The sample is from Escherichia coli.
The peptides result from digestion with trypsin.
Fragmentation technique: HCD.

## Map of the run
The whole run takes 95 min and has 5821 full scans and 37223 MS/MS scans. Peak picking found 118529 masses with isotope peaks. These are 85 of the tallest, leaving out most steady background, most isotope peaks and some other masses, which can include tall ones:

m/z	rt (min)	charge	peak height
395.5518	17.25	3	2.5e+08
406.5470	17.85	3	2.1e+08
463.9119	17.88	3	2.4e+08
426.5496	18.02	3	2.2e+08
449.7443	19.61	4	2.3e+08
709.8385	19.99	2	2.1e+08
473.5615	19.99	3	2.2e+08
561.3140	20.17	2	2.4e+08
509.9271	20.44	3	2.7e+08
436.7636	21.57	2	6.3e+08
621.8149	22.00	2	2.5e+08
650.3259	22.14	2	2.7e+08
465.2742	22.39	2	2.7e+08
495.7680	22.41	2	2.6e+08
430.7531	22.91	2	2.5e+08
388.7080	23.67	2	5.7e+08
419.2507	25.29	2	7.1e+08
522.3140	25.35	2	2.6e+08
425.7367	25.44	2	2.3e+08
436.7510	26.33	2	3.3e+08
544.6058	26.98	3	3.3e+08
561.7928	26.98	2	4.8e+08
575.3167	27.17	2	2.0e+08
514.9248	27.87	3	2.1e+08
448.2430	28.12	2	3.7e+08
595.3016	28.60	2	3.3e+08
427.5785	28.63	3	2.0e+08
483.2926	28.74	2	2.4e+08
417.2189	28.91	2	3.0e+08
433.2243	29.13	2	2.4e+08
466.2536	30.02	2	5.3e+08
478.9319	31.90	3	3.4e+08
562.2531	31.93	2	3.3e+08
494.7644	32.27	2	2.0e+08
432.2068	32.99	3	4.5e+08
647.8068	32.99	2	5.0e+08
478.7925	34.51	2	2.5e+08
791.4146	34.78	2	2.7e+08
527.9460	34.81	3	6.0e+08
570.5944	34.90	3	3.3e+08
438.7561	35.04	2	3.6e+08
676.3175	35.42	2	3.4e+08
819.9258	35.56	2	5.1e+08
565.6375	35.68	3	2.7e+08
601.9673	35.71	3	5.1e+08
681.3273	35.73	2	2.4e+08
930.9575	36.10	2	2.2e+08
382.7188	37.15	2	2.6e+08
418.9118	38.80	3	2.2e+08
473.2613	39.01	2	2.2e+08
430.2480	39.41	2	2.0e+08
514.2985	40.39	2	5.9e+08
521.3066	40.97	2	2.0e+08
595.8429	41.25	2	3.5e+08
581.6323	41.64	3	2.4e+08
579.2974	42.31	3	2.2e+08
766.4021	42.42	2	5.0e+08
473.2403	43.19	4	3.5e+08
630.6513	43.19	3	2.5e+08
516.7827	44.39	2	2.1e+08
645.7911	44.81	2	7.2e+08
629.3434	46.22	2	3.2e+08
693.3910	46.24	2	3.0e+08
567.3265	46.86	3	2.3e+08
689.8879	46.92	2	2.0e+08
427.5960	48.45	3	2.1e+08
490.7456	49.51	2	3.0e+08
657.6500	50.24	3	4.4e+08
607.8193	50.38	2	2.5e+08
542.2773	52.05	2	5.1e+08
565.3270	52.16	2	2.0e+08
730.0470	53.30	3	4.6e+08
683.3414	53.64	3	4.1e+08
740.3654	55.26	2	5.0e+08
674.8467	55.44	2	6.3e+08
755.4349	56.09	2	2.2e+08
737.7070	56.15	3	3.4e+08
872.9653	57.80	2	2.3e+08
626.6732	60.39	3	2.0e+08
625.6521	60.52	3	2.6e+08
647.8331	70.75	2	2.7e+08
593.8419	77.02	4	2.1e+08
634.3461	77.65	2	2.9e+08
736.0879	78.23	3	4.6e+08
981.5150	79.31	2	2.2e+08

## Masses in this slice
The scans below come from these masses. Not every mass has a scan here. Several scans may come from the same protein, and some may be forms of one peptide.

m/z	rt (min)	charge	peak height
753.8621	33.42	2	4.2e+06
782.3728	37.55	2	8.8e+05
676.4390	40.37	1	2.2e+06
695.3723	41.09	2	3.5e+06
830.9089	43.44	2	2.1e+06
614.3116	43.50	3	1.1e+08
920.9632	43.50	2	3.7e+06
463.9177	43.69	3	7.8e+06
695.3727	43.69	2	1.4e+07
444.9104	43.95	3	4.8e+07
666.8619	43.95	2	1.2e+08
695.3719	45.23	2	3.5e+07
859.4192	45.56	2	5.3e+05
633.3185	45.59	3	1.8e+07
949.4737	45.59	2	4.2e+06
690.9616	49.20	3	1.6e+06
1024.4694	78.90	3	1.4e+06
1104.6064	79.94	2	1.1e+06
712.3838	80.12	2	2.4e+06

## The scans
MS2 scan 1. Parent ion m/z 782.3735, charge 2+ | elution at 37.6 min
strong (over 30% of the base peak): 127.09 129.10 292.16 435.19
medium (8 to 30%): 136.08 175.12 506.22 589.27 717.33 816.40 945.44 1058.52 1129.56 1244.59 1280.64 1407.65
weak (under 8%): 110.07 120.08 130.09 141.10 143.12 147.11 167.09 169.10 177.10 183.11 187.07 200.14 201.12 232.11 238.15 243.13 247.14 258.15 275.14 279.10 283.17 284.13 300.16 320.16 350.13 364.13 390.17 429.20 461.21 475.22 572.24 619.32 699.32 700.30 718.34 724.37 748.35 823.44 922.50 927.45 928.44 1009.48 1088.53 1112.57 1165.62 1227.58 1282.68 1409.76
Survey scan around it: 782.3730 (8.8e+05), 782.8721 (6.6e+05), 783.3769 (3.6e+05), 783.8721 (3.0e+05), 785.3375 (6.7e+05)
Sequences that fit:
1) [Carbamidomethyl]-VYDALEVQNGNER 0.90
Protein: ATP synthase subunit beta (atpD, P0ABB6)
Assignments:
129.10 → a1
136.08 → imm(Y)
175.12 → y1
187.07 → internal DA
243.13 → internal LE
279.10 → internal YD
292.16 → a2
300.16 → internal DAL
320.16 → b2
350.13 → internal YDA
435.19 → b3
475.22 → y4
506.22 → b4
572.24 → y5-NH3
589.27 → y5
699.32 → y6-H2O
700.30 → y6-NH3
717.33 → y6
748.35 → b6
816.40 → y7
945.44 → y8
1058.52 → y9
1129.56 → y10
1244.59 → y11
1407.65 → y12

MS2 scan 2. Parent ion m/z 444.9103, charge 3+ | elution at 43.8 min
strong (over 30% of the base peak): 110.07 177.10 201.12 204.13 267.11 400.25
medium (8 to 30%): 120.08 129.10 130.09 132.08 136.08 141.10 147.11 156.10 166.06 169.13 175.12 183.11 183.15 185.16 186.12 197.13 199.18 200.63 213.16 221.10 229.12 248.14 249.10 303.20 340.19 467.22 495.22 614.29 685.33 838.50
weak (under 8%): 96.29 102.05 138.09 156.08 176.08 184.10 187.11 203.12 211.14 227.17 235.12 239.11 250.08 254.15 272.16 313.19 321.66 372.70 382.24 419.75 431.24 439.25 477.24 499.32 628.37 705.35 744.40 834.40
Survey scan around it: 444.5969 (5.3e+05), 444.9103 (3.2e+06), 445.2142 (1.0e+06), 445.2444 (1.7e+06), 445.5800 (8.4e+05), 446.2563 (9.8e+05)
Sequences that fit:
1) DLEHPIEVPVGK 0.99
Protein: ATP synthase subunit beta (atpD, P0ABB6)
Assignments:
102.05 → imm(E)
110.07 → imm(H)
129.10 → y1-H2O
130.09 → y1-NH3
147.11 → y1
169.13 → internal VP-CO
183.15 → internal PI-CO
186.12 → y2-H2O
187.11 → y2-NH3
197.13 → internal VP
200.63 → y4++
201.12 → a2
204.13 → y2
211.14 → internal PI
229.12 → b2
235.12 → internal HP
239.11 → internal EH-CO
249.10 → internal EH-H2O
254.15 → internal PVG
267.11 → internal EH
303.20 → y3
340.19 → internal PIE
382.24 → y4-H2O
400.25 → y4
419.75 → y8++
439.25 → internal PIEV
467.22 → a4
477.24 → internal LEHP
495.22 → b4
499.32 → y5
628.37 → y6
705.35 → b6
834.40 → b7
838.50 → y8

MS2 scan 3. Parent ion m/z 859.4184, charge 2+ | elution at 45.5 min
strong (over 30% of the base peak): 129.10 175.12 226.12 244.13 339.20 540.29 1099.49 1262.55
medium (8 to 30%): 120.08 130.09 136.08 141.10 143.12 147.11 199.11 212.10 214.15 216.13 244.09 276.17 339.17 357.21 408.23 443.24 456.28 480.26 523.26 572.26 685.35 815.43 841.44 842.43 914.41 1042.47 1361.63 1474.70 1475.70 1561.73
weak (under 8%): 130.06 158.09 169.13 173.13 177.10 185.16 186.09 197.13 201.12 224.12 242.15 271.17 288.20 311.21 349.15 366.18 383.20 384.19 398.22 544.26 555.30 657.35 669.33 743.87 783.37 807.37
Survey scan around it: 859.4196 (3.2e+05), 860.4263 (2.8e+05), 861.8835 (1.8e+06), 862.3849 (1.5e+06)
Sequences that fit:
1) [Carbamidomethyl]-VSLVYGQMNEPPGNR 0.85
Protein: ATP synthase subunit beta (atpD, P0ABB6)
Assignments:
129.10 → a1
136.08 → imm(Y)
158.09 → y1-NH3
173.13 → internal SL-CO
175.12 → y1
186.09 → internal GQ
201.12 → internal SL
216.13 → a2
226.12 → b2-H2O
244.09 → internal NE
244.13 → b2
339.20 → b3-H2O
349.15 → internal YGQ
357.21 → b3
366.18 → internal PPGN
443.24 → y4
456.28 → b4
523.26 → y5-NH3
540.29 → y5
669.33 → y6
783.37 → y7
914.41 → y8
1042.47 → y9
1099.49 → y10
1262.55 → y11
1361.63 → y12
1474.70 → y13
1475.70 → y13 iso1
1561.73 → y14

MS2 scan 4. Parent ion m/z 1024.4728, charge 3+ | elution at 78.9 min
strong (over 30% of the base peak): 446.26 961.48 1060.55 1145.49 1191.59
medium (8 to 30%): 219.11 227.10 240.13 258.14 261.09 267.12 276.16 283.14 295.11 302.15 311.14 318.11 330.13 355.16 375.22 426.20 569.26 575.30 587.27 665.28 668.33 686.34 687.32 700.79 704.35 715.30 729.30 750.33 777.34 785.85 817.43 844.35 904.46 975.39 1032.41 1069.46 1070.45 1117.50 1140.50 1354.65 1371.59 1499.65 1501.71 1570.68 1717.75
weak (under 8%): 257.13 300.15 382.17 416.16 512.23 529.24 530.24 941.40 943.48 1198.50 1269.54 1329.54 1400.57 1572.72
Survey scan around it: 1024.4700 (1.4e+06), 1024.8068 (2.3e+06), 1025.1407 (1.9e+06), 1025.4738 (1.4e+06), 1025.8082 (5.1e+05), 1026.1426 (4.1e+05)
Sequences that fit:
1) GIMEGEYDHLPEQAFYMVGSIEEAVEK 0.99
Protein: ATP synthase subunit beta (atpD, P0ABB6)
Assignments:
219.11 → internal AF
227.10 → internal PE
258.14 → y2-H2O
261.09 → internal ME
267.12 → internal YM-CO
276.16 → y2
283.14 → internal FY-CO
295.11 → internal YM
300.15 → internal EAV
302.15 → b3
311.14 → internal FY
318.11 → internal MEG
330.13 → internal EEA
355.16 → internal PEQ
375.22 → y3
382.17 → internal AFY
416.16 → internal YDH
426.20 → internal PEQA
446.26 → y4
529.24 → internal YDHL
575.30 → y5
686.34 → y6-H2O
687.32 → y6-NH3
704.35 → y6
750.33 → b13++
785.85 → b14++
817.43 → y7
904.46 → y8
943.48 → y9-H2O
961.48 → y9
1032.41 → b9
1060.55 → y10
1117.50 → a10
1145.49 → b10
1191.59 → y11
1354.65 → y12
1371.59 → b12
1499.65 → b13
1501.71 → y13
1570.68 → b14
1717.75 → b15

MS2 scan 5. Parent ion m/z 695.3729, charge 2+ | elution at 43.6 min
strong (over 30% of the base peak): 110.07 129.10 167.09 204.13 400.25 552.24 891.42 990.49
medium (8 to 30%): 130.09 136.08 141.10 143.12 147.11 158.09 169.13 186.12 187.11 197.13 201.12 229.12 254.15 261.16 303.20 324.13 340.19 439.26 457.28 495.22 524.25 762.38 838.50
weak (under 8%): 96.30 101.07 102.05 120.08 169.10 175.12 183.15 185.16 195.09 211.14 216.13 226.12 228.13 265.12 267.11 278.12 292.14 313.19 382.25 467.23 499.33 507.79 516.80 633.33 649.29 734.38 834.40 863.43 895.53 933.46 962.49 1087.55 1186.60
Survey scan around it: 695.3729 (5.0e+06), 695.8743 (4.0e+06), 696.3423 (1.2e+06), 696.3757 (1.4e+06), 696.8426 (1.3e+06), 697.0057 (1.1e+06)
Relative to scan 2, this peptide measures about 57.02 Da heavier. The peaks in common include scan 2's b2, y1, y2, y3, y4, y5 and y8. Moved by the same mass: that scan's b4 to 552.24, b6 to 762.38, b7 to 891.42.
Sequences that fit:
1) DLEH[Carbamidomethyl]PIEVPVGK 0.75
Protein: ATP synthase subunit beta (atpD, P0ABB6), if the peptide is right
Assignments:
102.05 → imm(E)
110.07 → imm(H)
129.10 → y1-H2O
130.09 → y1-NH3
147.11 → y1
169.13 → internal VP-CO
183.15 → internal PI-CO
186.12 → y2-H2O
187.11 → y2-NH3
197.13 → internal VP
201.12 → a2
204.13 → y2
211.14 → internal PI
229.12 → b2
254.15 → internal PVG
292.14 → internal H[Carbamidomethyl]P
303.20 → y3
324.13 → internal EH[Carbamidomethyl]
340.19 → internal PIE
400.25 → y4
439.26 → internal PIEV
499.33 → y5
507.79 → y9-H2O++
516.80 → y9++
524.25 → a4
552.24 → b4
649.29 → b5
734.38 → a6
762.38 → b6
838.50 → y8
863.43 → a7
891.42 → b7
962.49 → a8
990.49 → b8
1087.55 → b9
1186.60 → b10

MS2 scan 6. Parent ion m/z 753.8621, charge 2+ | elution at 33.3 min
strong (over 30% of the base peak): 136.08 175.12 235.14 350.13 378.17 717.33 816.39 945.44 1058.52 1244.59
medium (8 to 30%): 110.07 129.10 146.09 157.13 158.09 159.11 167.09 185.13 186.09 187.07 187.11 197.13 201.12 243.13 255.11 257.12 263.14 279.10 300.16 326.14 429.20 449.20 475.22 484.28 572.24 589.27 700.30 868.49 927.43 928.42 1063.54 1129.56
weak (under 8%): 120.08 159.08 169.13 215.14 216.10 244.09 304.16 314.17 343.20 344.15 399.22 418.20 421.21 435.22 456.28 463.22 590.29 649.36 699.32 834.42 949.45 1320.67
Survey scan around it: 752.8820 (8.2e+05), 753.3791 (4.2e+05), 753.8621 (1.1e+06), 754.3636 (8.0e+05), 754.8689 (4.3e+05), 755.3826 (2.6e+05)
Against scan 1, the neutral mass is about 57.02 Da lighter. The peaks in common include scan 1's y4, y5, y6, y7, y8, y9, y10 and y11. Moved by the same mass: that scan's b2 to 263.14, b3 to 378.17, b4 to 449.20.
Sequences that fit:
1) VYDALEVQNGNER 0.99
Protein: ATP synthase subunit beta (atpD, P0ABB6)
Assignments:
136.08 → imm(Y)
157.13 → internal AL-CO
158.09 → y1-NH3
159.08 → internal DA-CO
175.12 → y1
185.13 → internal AL
187.07 → internal DA
215.14 → internal LE-CO
216.10 → internal NE-CO
235.14 → a2
243.13 → internal LE
244.09 → internal NE
263.14 → b2
279.10 → internal YD
300.16 → internal DAL
304.16 → y2
314.17 → internal ALE
350.13 → internal YDA
378.17 → b3
418.20 → y3
421.21 → a4
429.20 → internal DALE
449.20 → b4
463.22 → internal YDAL
475.22 → y4
572.24 → y5-NH3
589.27 → y5
699.32 → y6-H2O
700.30 → y6-NH3
717.33 → y6
816.39 → y7
927.43 → y8-H2O
928.42 → y8-NH3
945.44 → y8
1058.52 → y9
1129.56 → y10
1244.59 → y11

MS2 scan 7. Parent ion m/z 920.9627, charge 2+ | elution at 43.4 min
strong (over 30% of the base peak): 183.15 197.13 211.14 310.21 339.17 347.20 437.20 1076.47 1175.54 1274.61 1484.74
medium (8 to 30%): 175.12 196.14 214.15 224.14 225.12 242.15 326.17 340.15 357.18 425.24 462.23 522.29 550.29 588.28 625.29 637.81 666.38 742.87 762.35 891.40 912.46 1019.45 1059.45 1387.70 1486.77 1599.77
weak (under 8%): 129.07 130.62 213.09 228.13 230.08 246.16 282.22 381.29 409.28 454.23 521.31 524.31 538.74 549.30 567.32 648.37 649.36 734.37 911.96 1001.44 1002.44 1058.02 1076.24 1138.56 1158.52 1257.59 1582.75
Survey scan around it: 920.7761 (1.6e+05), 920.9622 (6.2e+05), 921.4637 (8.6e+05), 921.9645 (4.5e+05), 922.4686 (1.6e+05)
Sequences that fit:
1) QLDPLVVGQEHYDTAR 0.99
Protein: ATP synthase subunit beta (atpD, P0ABB6)
Assignments:
175.12 → y1
183.15 → internal PL-CO
211.14 → internal PL
213.09 → internal DP
214.15 → a2
224.14 → b2-H2O
225.12 → b2-NH3
242.15 → b2
246.16 → y2
310.21 → internal PLV
326.17 → internal LDP
339.17 → b3-H2O
340.15 → b3-NH3
347.20 → y3
357.18 → b3
409.28 → internal PLVV
425.24 → internal DPLV
437.20 → b4-NH3
454.23 → b4
462.23 → y4
538.74 → y9++
549.30 → b5-H2O
550.29 → b5-NH3
567.32 → b5
588.28 → y10++
625.29 → y5
637.81 → y11++
648.37 → b6-H2O
649.36 → b6-NH3
666.38 → b6
734.37 → y13-NH3++
742.87 → y13++
762.35 → y6
891.40 → y7
911.96 → precursor-H2O++
912.46 → precursor-NH3++
1001.44 → y8-H2O
1002.44 → y8-NH3
1019.45 → y8
1059.45 → y9-NH3
1076.47 → y9
1158.52 → y10-NH3
1175.54 → y10
1257.59 → y11-NH3
1274.61 → y11
1387.70 → y12
1484.74 → y13
1582.75 → y14-NH3
1599.77 → y14

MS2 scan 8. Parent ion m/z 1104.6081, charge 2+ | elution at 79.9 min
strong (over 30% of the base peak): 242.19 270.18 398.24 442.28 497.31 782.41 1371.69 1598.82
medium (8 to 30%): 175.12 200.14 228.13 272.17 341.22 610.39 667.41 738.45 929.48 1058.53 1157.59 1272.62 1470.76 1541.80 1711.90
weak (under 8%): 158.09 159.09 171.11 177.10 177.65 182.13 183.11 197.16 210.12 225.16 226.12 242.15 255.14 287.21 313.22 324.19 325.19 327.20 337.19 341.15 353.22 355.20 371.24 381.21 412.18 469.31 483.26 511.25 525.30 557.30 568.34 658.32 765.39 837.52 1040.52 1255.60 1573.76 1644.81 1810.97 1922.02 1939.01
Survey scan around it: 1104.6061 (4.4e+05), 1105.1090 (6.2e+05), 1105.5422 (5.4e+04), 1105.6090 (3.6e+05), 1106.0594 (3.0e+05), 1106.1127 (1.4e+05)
Sequences that fit:
1) [Carbamidomethyl]-IVQVIGAVVDVEFPQDAVPR 0.90
Protein: ATP synthase subunit beta (atpD, P0ABB6)
Assignments:
158.09 → y1-NH3
171.11 → b1
175.12 → y1
200.14 → internal VQ-CO
226.12 → internal PQ
228.13 → internal VQ
242.15 → internal IGA
242.19 → a2
255.14 → y2-NH3
270.18 → b2
272.17 → y2
327.20 → internal VQV
341.15 → internal PQD
341.22 → internal QVI
371.24 → y3
381.21 → b3-NH3
398.24 → b3
412.18 → internal PQDA
442.28 → y4
469.31 → a4
497.31 → b4
511.25 → internal PQDAV
557.30 → y5
610.39 → b5
667.41 → b6
738.45 → b7
765.39 → y7-NH3
782.41 → y7
837.52 → b8
929.48 → y8
1040.52 → y9-H2O
1058.53 → y9
1157.59 → y10
1255.60 → y11-NH3
1272.62 → y11
1371.69 → y12
1470.76 → y13
1541.80 → y14
1598.82 → y15
1711.90 → y16
1810.97 → y17
1939.01 → y18

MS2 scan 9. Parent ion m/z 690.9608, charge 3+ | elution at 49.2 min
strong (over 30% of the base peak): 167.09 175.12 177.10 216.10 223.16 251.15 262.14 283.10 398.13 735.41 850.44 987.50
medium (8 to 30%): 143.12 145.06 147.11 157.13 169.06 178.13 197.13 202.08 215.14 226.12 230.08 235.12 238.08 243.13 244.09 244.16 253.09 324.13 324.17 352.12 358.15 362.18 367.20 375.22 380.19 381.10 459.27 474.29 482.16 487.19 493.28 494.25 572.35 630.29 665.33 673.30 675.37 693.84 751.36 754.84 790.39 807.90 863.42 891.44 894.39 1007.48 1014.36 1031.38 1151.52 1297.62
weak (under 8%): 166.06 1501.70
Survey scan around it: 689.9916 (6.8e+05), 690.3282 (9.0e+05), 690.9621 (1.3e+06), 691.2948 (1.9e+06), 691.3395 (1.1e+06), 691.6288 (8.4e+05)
Sequences that fit:
1) EGNDFYH[Carbamidomethyl]EMTDSNVIDK 0.90
Protein: ATP synthase subunit beta (atpD, P0ABB6)
Assignments:
147.11 → y1
169.06 → b2-H2O
262.14 → y2
283.10 → b3-H2O
375.22 → y3
398.13 → b4-H2O
474.29 → y4
487.19 → internal YH[Carbamidomethyl]E
673.30 → y11++
675.37 → y6
754.84 → y12++
790.39 → y7
891.44 → y8
1031.38 → b8-H2O
1151.52 → y10

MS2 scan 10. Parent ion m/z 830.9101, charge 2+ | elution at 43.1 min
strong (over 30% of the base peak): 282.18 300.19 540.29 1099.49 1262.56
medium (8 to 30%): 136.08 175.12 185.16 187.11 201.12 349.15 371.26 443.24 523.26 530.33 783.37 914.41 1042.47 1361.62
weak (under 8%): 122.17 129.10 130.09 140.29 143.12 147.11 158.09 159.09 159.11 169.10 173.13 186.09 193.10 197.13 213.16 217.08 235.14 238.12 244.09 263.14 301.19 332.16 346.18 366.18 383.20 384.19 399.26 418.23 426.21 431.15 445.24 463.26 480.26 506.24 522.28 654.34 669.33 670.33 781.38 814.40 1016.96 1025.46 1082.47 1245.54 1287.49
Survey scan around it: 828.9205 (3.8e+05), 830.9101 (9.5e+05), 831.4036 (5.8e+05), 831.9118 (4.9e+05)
Compared with scan 3, this peptide measures about 57.02 Da lighter. Shared peaks include scan 3's y5, y6, y7, y8, y9, y10, y11 and y12. Shifted by that mass: that scan's b2 to 187.11, b3 to 300.19, b4 to 399.26.
Sequences that fit:
1) VSLVYGQMNEPPGNR 0.99
Protein: ATP synthase subunit beta (atpD, P0ABB6)
Assignments:
136.08 → imm(Y)
158.09 → y1-NH3
159.11 → a2
169.10 → b2-H2O
173.13 → internal SL-CO
175.12 → y1
185.16 → internal LV-CO
186.09 → internal GQ
187.11 → b2
201.12 → internal SL
213.16 → internal LV
235.14 → internal VY-CO
244.09 → internal NE
263.14 → internal VY
282.18 → b3-H2O
300.19 → b3
346.18 → y3
349.15 → internal YGQ
366.18 → internal PPGN
371.26 → a4
399.26 → b4
426.21 → y4-NH3
443.24 → y4
463.26 → internal SLVY
523.26 → y5-NH3
540.29 → y5
669.33 → y6
781.38 → y14++
783.37 → y7
914.41 → y8
1042.47 → y9
1082.47 → y10-NH3
1099.49 → y10
1262.56 → y11
1361.62 → y12

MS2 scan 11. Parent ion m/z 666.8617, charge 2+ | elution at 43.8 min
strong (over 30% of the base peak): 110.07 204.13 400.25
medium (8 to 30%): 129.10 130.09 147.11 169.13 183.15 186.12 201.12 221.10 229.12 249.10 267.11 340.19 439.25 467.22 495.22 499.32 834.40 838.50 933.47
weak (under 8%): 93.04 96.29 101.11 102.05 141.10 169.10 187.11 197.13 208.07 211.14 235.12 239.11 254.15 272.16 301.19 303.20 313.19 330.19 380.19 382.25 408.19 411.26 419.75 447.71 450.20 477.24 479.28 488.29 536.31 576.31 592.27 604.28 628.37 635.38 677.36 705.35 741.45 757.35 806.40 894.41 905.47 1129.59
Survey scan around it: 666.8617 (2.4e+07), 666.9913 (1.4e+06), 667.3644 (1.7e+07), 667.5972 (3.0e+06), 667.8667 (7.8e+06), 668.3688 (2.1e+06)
Same neutral mass as scan 2, at another charge and at about the same time. Shared peaks include that scan's y1, y2, y3, y4, y5, y6, y8 and y8++.
Sequences that fit:
1) DLEHPIEVPVGK 0.99
Protein: ATP synthase subunit beta (atpD, P0ABB6)
Assignments:
101.11 → imm(K)
102.05 → imm(E)
110.07 → imm(H)
129.10 → y1-H2O
130.09 → y1-NH3
147.11 → y1
169.13 → internal VP-CO
183.15 → internal PI-CO
186.12 → y2-H2O
187.11 → y2-NH3
197.13 → internal VP
201.12 → a2
204.13 → y2
211.14 → internal PI
229.12 → b2
235.12 → internal HP
239.11 → internal EH-CO
249.10 → internal EH-H2O
254.15 → internal PVG
267.11 → internal EH
303.20 → y3
340.19 → internal PIE
380.19 → internal LEH
382.25 → y4-H2O
400.25 → y4
419.75 → y8++
439.25 → internal PIEV
467.22 → a4
477.24 → internal LEHP
479.28 → y9-H2O++
488.29 → y9++
495.22 → b4
499.32 → y5
536.31 → internal PIEVP
592.27 → b5
628.37 → y6
635.38 → internal PIEVPV
677.36 → a6
705.35 → b6
741.45 → y7
806.40 → a7
834.40 → b7
838.50 → y8
905.47 → a8
933.47 → b8
1129.59 → b10

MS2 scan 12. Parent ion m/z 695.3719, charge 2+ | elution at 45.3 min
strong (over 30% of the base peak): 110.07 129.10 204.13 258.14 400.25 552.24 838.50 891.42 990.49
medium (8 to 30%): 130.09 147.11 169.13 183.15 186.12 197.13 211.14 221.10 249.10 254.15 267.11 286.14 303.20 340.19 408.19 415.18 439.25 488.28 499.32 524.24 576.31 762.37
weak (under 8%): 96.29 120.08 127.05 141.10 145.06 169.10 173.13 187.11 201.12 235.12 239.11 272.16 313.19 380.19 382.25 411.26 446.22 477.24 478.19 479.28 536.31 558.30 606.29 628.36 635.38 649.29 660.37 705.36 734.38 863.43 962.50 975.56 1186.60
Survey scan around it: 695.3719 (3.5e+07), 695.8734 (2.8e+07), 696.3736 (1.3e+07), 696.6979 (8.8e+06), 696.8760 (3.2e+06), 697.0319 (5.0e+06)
Compared with scan 2, this peptide measures about 57.02 Da heavier. Recurring here: that scan's y1, y2, y3, y4, y5, y6 and y8. Shifted by that mass: scan 2's b2 to 286.14, b4 to 552.24, b6 to 762.37, b7 to 891.42.
Sequences that fit:
1) [Carbamidomethyl]-DLEHPIEVPVGK 0.70
Protein: ATP synthase subunit beta (atpD, P0ABB6), if the peptide is right
Assignments:
110.07 → imm(H)
129.10 → y1-H2O
130.09 → y1-NH3
145.06 → a1
147.11 → y1
169.13 → internal VP-CO
183.15 → internal PI-CO
186.12 → y2-H2O
187.11 → y2-NH3
197.13 → internal VP
204.13 → y2
211.14 → internal PI
235.12 → internal HP
239.11 → internal EH-CO
249.10 → internal EH-H2O
254.15 → internal PVG
258.14 → a2
267.11 → internal EH
286.14 → b2
303.20 → y3
340.19 → internal PIE
380.19 → internal LEH
382.25 → y4-H2O
400.25 → y4
415.18 → b3
439.25 → internal PIEV
446.22 → b7++
477.24 → internal LEHP
479.28 → y9-H2O++
488.28 → y9++
499.32 → y5
524.24 → a4
536.31 → internal PIEVP
552.24 → b4
628.36 → y6
635.38 → internal PIEVPV
649.29 → b5
734.38 → a6
762.37 → b6
838.50 → y8
863.43 → a7
891.42 → b7
962.50 → a8
975.56 → y9
990.49 → b8
1186.60 → b10

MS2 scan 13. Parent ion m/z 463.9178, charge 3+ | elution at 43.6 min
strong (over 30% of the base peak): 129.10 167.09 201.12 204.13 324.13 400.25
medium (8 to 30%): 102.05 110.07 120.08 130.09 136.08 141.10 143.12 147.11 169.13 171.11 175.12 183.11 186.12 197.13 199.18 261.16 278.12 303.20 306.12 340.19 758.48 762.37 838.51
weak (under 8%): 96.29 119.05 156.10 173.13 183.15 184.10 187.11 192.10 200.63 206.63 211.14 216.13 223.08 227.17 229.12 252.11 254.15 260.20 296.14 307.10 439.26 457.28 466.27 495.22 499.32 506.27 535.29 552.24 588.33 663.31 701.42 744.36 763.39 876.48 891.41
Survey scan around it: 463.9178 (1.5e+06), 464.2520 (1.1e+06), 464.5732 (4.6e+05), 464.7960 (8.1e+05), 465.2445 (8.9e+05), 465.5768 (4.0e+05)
Against scan 2, the neutral mass is about 57.02 Da heavier. Shared peaks include that scan's b2, y1, y2, y3, y4, y4++, y5 and y8. Moved by the same mass: scan 2's b4 to 552.24, b6 to 762.37, b7 to 891.41.
Sequences that fit:
1) DLEH[Carbamidomethyl]PIEVPVGK 0.60
2) [Carbamidomethyl]-DLEHPIEVPVGK 0.05
3) DLE[Carbamidomethyl]HPIEVPVGK 0.05
Protein: ATP synthase subunit beta (atpD, P0ABB6), if the peptide is right
Assignments, assuming the first:
102.05 → imm(E)
110.07 → imm(H)
129.10 → y1-H2O
130.09 → y1-NH3
147.11 → y1
186.12 → y2-H2O
187.11 → y2-NH3
200.63 → y4++
201.12 → a2
204.13 → y2
229.12 → b2
254.15 → internal PVG
303.20 → y3
340.19 → internal PIE
400.25 → y4
439.26 → internal PIEV
499.32 → y5
552.24 → b4
744.36 → b6-H2O
762.37 → b6
838.51 → y8
891.41 → b7

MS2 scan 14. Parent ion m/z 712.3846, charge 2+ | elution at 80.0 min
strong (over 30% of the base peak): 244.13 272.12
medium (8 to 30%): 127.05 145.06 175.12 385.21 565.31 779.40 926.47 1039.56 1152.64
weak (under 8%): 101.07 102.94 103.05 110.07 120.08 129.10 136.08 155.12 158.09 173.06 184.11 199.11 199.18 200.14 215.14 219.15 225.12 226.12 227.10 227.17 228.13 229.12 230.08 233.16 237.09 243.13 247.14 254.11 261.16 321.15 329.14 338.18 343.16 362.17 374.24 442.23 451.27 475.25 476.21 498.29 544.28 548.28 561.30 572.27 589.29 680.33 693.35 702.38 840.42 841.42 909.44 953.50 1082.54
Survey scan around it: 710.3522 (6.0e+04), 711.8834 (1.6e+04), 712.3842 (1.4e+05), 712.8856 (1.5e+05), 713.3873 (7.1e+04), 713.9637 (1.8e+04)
Sequences that fit:
1) [Carbamidomethyl]-DVLLFVDNIYR 0.85
Protein: ATP synthase subunit beta (atpD, P0ABB6)
Assignments:
120.08 → imm(F)
136.08 → imm(Y)
145.06 → a1
158.09 → y1-NH3
173.06 → b1
175.12 → y1
199.18 → internal LL-CO
200.14 → internal NI-CO
219.15 → internal FV-CO
227.17 → internal LL
228.13 → internal NI
230.08 → internal DN
233.16 → internal LF-CO
244.13 → a2
247.14 → internal FV
254.11 → b2-H2O
261.16 → internal LF
272.12 → b2
321.15 → y2-NH3
329.14 → internal VDN
338.18 → y2
343.16 → internal DNI
362.17 → internal FVD
374.24 → internal LLF
385.21 → b3
442.23 → internal VDNI
451.27 → y3
475.25 → internal LFVD
476.21 → internal FVDN
498.29 → b4
548.28 → y4-NH3
565.31 → y4
680.33 → y5
779.40 → y6
909.44 → y7-NH3
926.47 → y7
1039.56 → y8
1152.64 → y9

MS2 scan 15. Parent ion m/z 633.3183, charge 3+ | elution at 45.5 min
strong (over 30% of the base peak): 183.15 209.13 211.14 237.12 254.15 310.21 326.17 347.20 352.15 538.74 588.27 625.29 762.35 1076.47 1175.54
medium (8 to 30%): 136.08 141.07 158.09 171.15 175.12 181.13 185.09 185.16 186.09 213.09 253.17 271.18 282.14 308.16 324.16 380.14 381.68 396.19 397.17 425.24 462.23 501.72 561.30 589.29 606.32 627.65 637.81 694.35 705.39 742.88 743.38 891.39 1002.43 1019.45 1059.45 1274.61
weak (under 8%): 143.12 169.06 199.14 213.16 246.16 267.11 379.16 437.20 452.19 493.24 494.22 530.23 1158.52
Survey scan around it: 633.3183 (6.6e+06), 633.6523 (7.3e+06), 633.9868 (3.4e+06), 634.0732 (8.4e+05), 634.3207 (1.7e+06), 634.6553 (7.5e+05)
Sequences that fit:
1) [Carbamidomethyl]-QLDPLVVGQEHYDTAR 0.30
Protein: ATP synthase subunit beta (atpD, P0ABB6), if the peptide is right
Assignments:
136.08 → imm(Y)
158.09 → a1
171.15 → internal VV-CO
175.12 → y1
183.15 → internal PL-CO
185.09 → internal DP-CO
185.16 → internal LV-CO
186.09 → b1
199.14 → internal VV
211.14 → internal PL
213.09 → internal DP
213.16 → internal LV
246.16 → y2
267.11 → internal EH
271.18 → a2
282.14 → b2-NH3
310.21 → internal PLV
326.17 → internal LDP
347.20 → y3
380.14 → internal YDT
381.68 → y6++
396.19 → b3-H2O
397.17 → b3-NH3
425.24 → internal DPLV
437.20 → y7-H2O++
452.19 → internal GQEH
462.23 → y4
493.24 → b4-H2O
494.22 → b4-NH3
501.72 → y8-NH3++
530.23 → y9-NH3++
538.74 → y9++
588.27 → y10++
606.32 → b5-H2O
625.29 → y5
637.81 → y11++
694.35 → y12++
705.39 → b6-H2O
742.88 → y13++
743.38 → y13++ iso1
762.35 → y6
891.39 → y7
1002.43 → y8-NH3
1019.45 → y8
1059.45 → y9-NH3
1076.47 → y9
1158.52 → y10-NH3
1175.54 → y10
1274.61 → y11

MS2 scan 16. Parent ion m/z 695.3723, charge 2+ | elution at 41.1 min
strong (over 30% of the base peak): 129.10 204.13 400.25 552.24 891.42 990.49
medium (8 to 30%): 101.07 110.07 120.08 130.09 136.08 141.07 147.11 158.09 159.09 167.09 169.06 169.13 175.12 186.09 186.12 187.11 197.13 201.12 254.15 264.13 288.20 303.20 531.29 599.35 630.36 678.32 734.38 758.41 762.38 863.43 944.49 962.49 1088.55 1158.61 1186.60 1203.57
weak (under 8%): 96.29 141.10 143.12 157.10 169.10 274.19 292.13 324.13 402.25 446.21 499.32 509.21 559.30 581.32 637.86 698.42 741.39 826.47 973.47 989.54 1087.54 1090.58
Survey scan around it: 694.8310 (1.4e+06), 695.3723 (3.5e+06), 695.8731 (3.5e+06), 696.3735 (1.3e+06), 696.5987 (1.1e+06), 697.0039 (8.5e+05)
Relative to scan 2, this peptide measures about 57.02 Da heavier. Recurring here: that scan's y1, y2, y3, y4 and y5. Moved by the same mass: scan 2's b4 to 552.24, b6 to 762.38, b7 to 891.42.
Sequences that fit:
1) DLEH[Carbamidomethyl]PIEVPVGK 0.65
2) DLE[Carbamidomethyl]HPIEVPVGK 0.10
Protein: ATP synthase subunit beta (atpD, P0ABB6), if the peptide is right
Assignments, assuming the first:
110.07 → imm(H)
129.10 → y1-H2O
130.09 → y1-NH3
147.11 → y1
157.10 → internal VG
169.13 → internal VP-CO
186.12 → y2-H2O
187.11 → y2-NH3
197.13 → internal VP
201.12 → a2
204.13 → y2
254.15 → internal PVG
303.20 → y3
324.13 → internal EH[Carbamidomethyl]
400.25 → y4
446.21 → b7++
499.32 → y5
552.24 → b4
581.32 → y10++
637.86 → y11++
734.38 → a6
762.38 → b6
863.43 → a7
891.42 → b7
962.49 → a8
990.49 → b8
1087.54 → b9
1158.61 → a10
1186.60 → b10

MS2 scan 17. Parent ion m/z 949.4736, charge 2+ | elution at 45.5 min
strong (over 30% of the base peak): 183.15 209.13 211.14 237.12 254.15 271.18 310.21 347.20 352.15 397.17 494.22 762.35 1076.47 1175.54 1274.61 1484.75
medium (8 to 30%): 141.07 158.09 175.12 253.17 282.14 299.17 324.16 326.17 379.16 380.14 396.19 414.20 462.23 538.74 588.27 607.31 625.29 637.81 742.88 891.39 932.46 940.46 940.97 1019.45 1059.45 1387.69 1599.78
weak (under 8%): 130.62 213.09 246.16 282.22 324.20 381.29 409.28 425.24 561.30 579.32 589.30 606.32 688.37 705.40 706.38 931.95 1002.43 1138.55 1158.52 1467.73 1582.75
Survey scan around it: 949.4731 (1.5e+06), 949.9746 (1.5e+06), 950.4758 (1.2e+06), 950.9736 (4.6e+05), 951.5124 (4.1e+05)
Sequences that fit: no confident match

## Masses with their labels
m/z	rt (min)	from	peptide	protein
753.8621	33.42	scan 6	VYDALEVQNGNER	atpD
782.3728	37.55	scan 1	[Carbamidomethyl]-VYDALEVQNGNER	atpD
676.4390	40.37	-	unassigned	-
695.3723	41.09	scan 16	DLEH[Carbamidomethyl]PIEVPVGK (uncertain)	atpD, if the peptide is right
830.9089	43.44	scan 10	VSLVYGQMNEPPGNR	atpD
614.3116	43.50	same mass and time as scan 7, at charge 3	QLDPLVVGQEHYDTAR	atpD
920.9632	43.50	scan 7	QLDPLVVGQEHYDTAR	atpD
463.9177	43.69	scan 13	DLEH[Carbamidomethyl]PIEVPVGK (uncertain)	atpD, if the peptide is right
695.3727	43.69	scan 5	DLEH[Carbamidomethyl]PIEVPVGK (uncertain)	atpD, if the peptide is right
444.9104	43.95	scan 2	DLEHPIEVPVGK	atpD
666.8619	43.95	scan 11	DLEHPIEVPVGK	atpD
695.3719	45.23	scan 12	[Carbamidomethyl]-DLEHPIEVPVGK (uncertain)	atpD, if the peptide is right
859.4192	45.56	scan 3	[Carbamidomethyl]-VSLVYGQMNEPPGNR	atpD
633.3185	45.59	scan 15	[Carbamidomethyl]-QLDPLVVGQEHYDTAR (only a guess)	atpD, if the peptide is right
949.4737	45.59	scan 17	unassigned	-
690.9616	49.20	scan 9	EGNDFYH[Carbamidomethyl]EMTDSNVIDK	atpD
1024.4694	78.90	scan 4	GIMEGEYDHLPEQAFYMVGSIEEAVEK	atpD
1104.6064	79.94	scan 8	[Carbamidomethyl]-IVQVIGAVVDVEFPQDAVPR	atpD
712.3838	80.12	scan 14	[Carbamidomethyl]-DVLLFVDNIYR	atpD

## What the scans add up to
- Scans 1, 2, 3, 4, 6, 7, 8, 9, 10, 11 and 14: 8 peptides of ATP synthase subunit beta (atpD, P0ABB6). These scans cover residues 6-38, 71-82, 186-217, 237-247, 344-359 and 430-456 of its 460 residues. Scans 5, 12, 13, 15 and 16 may belong here too.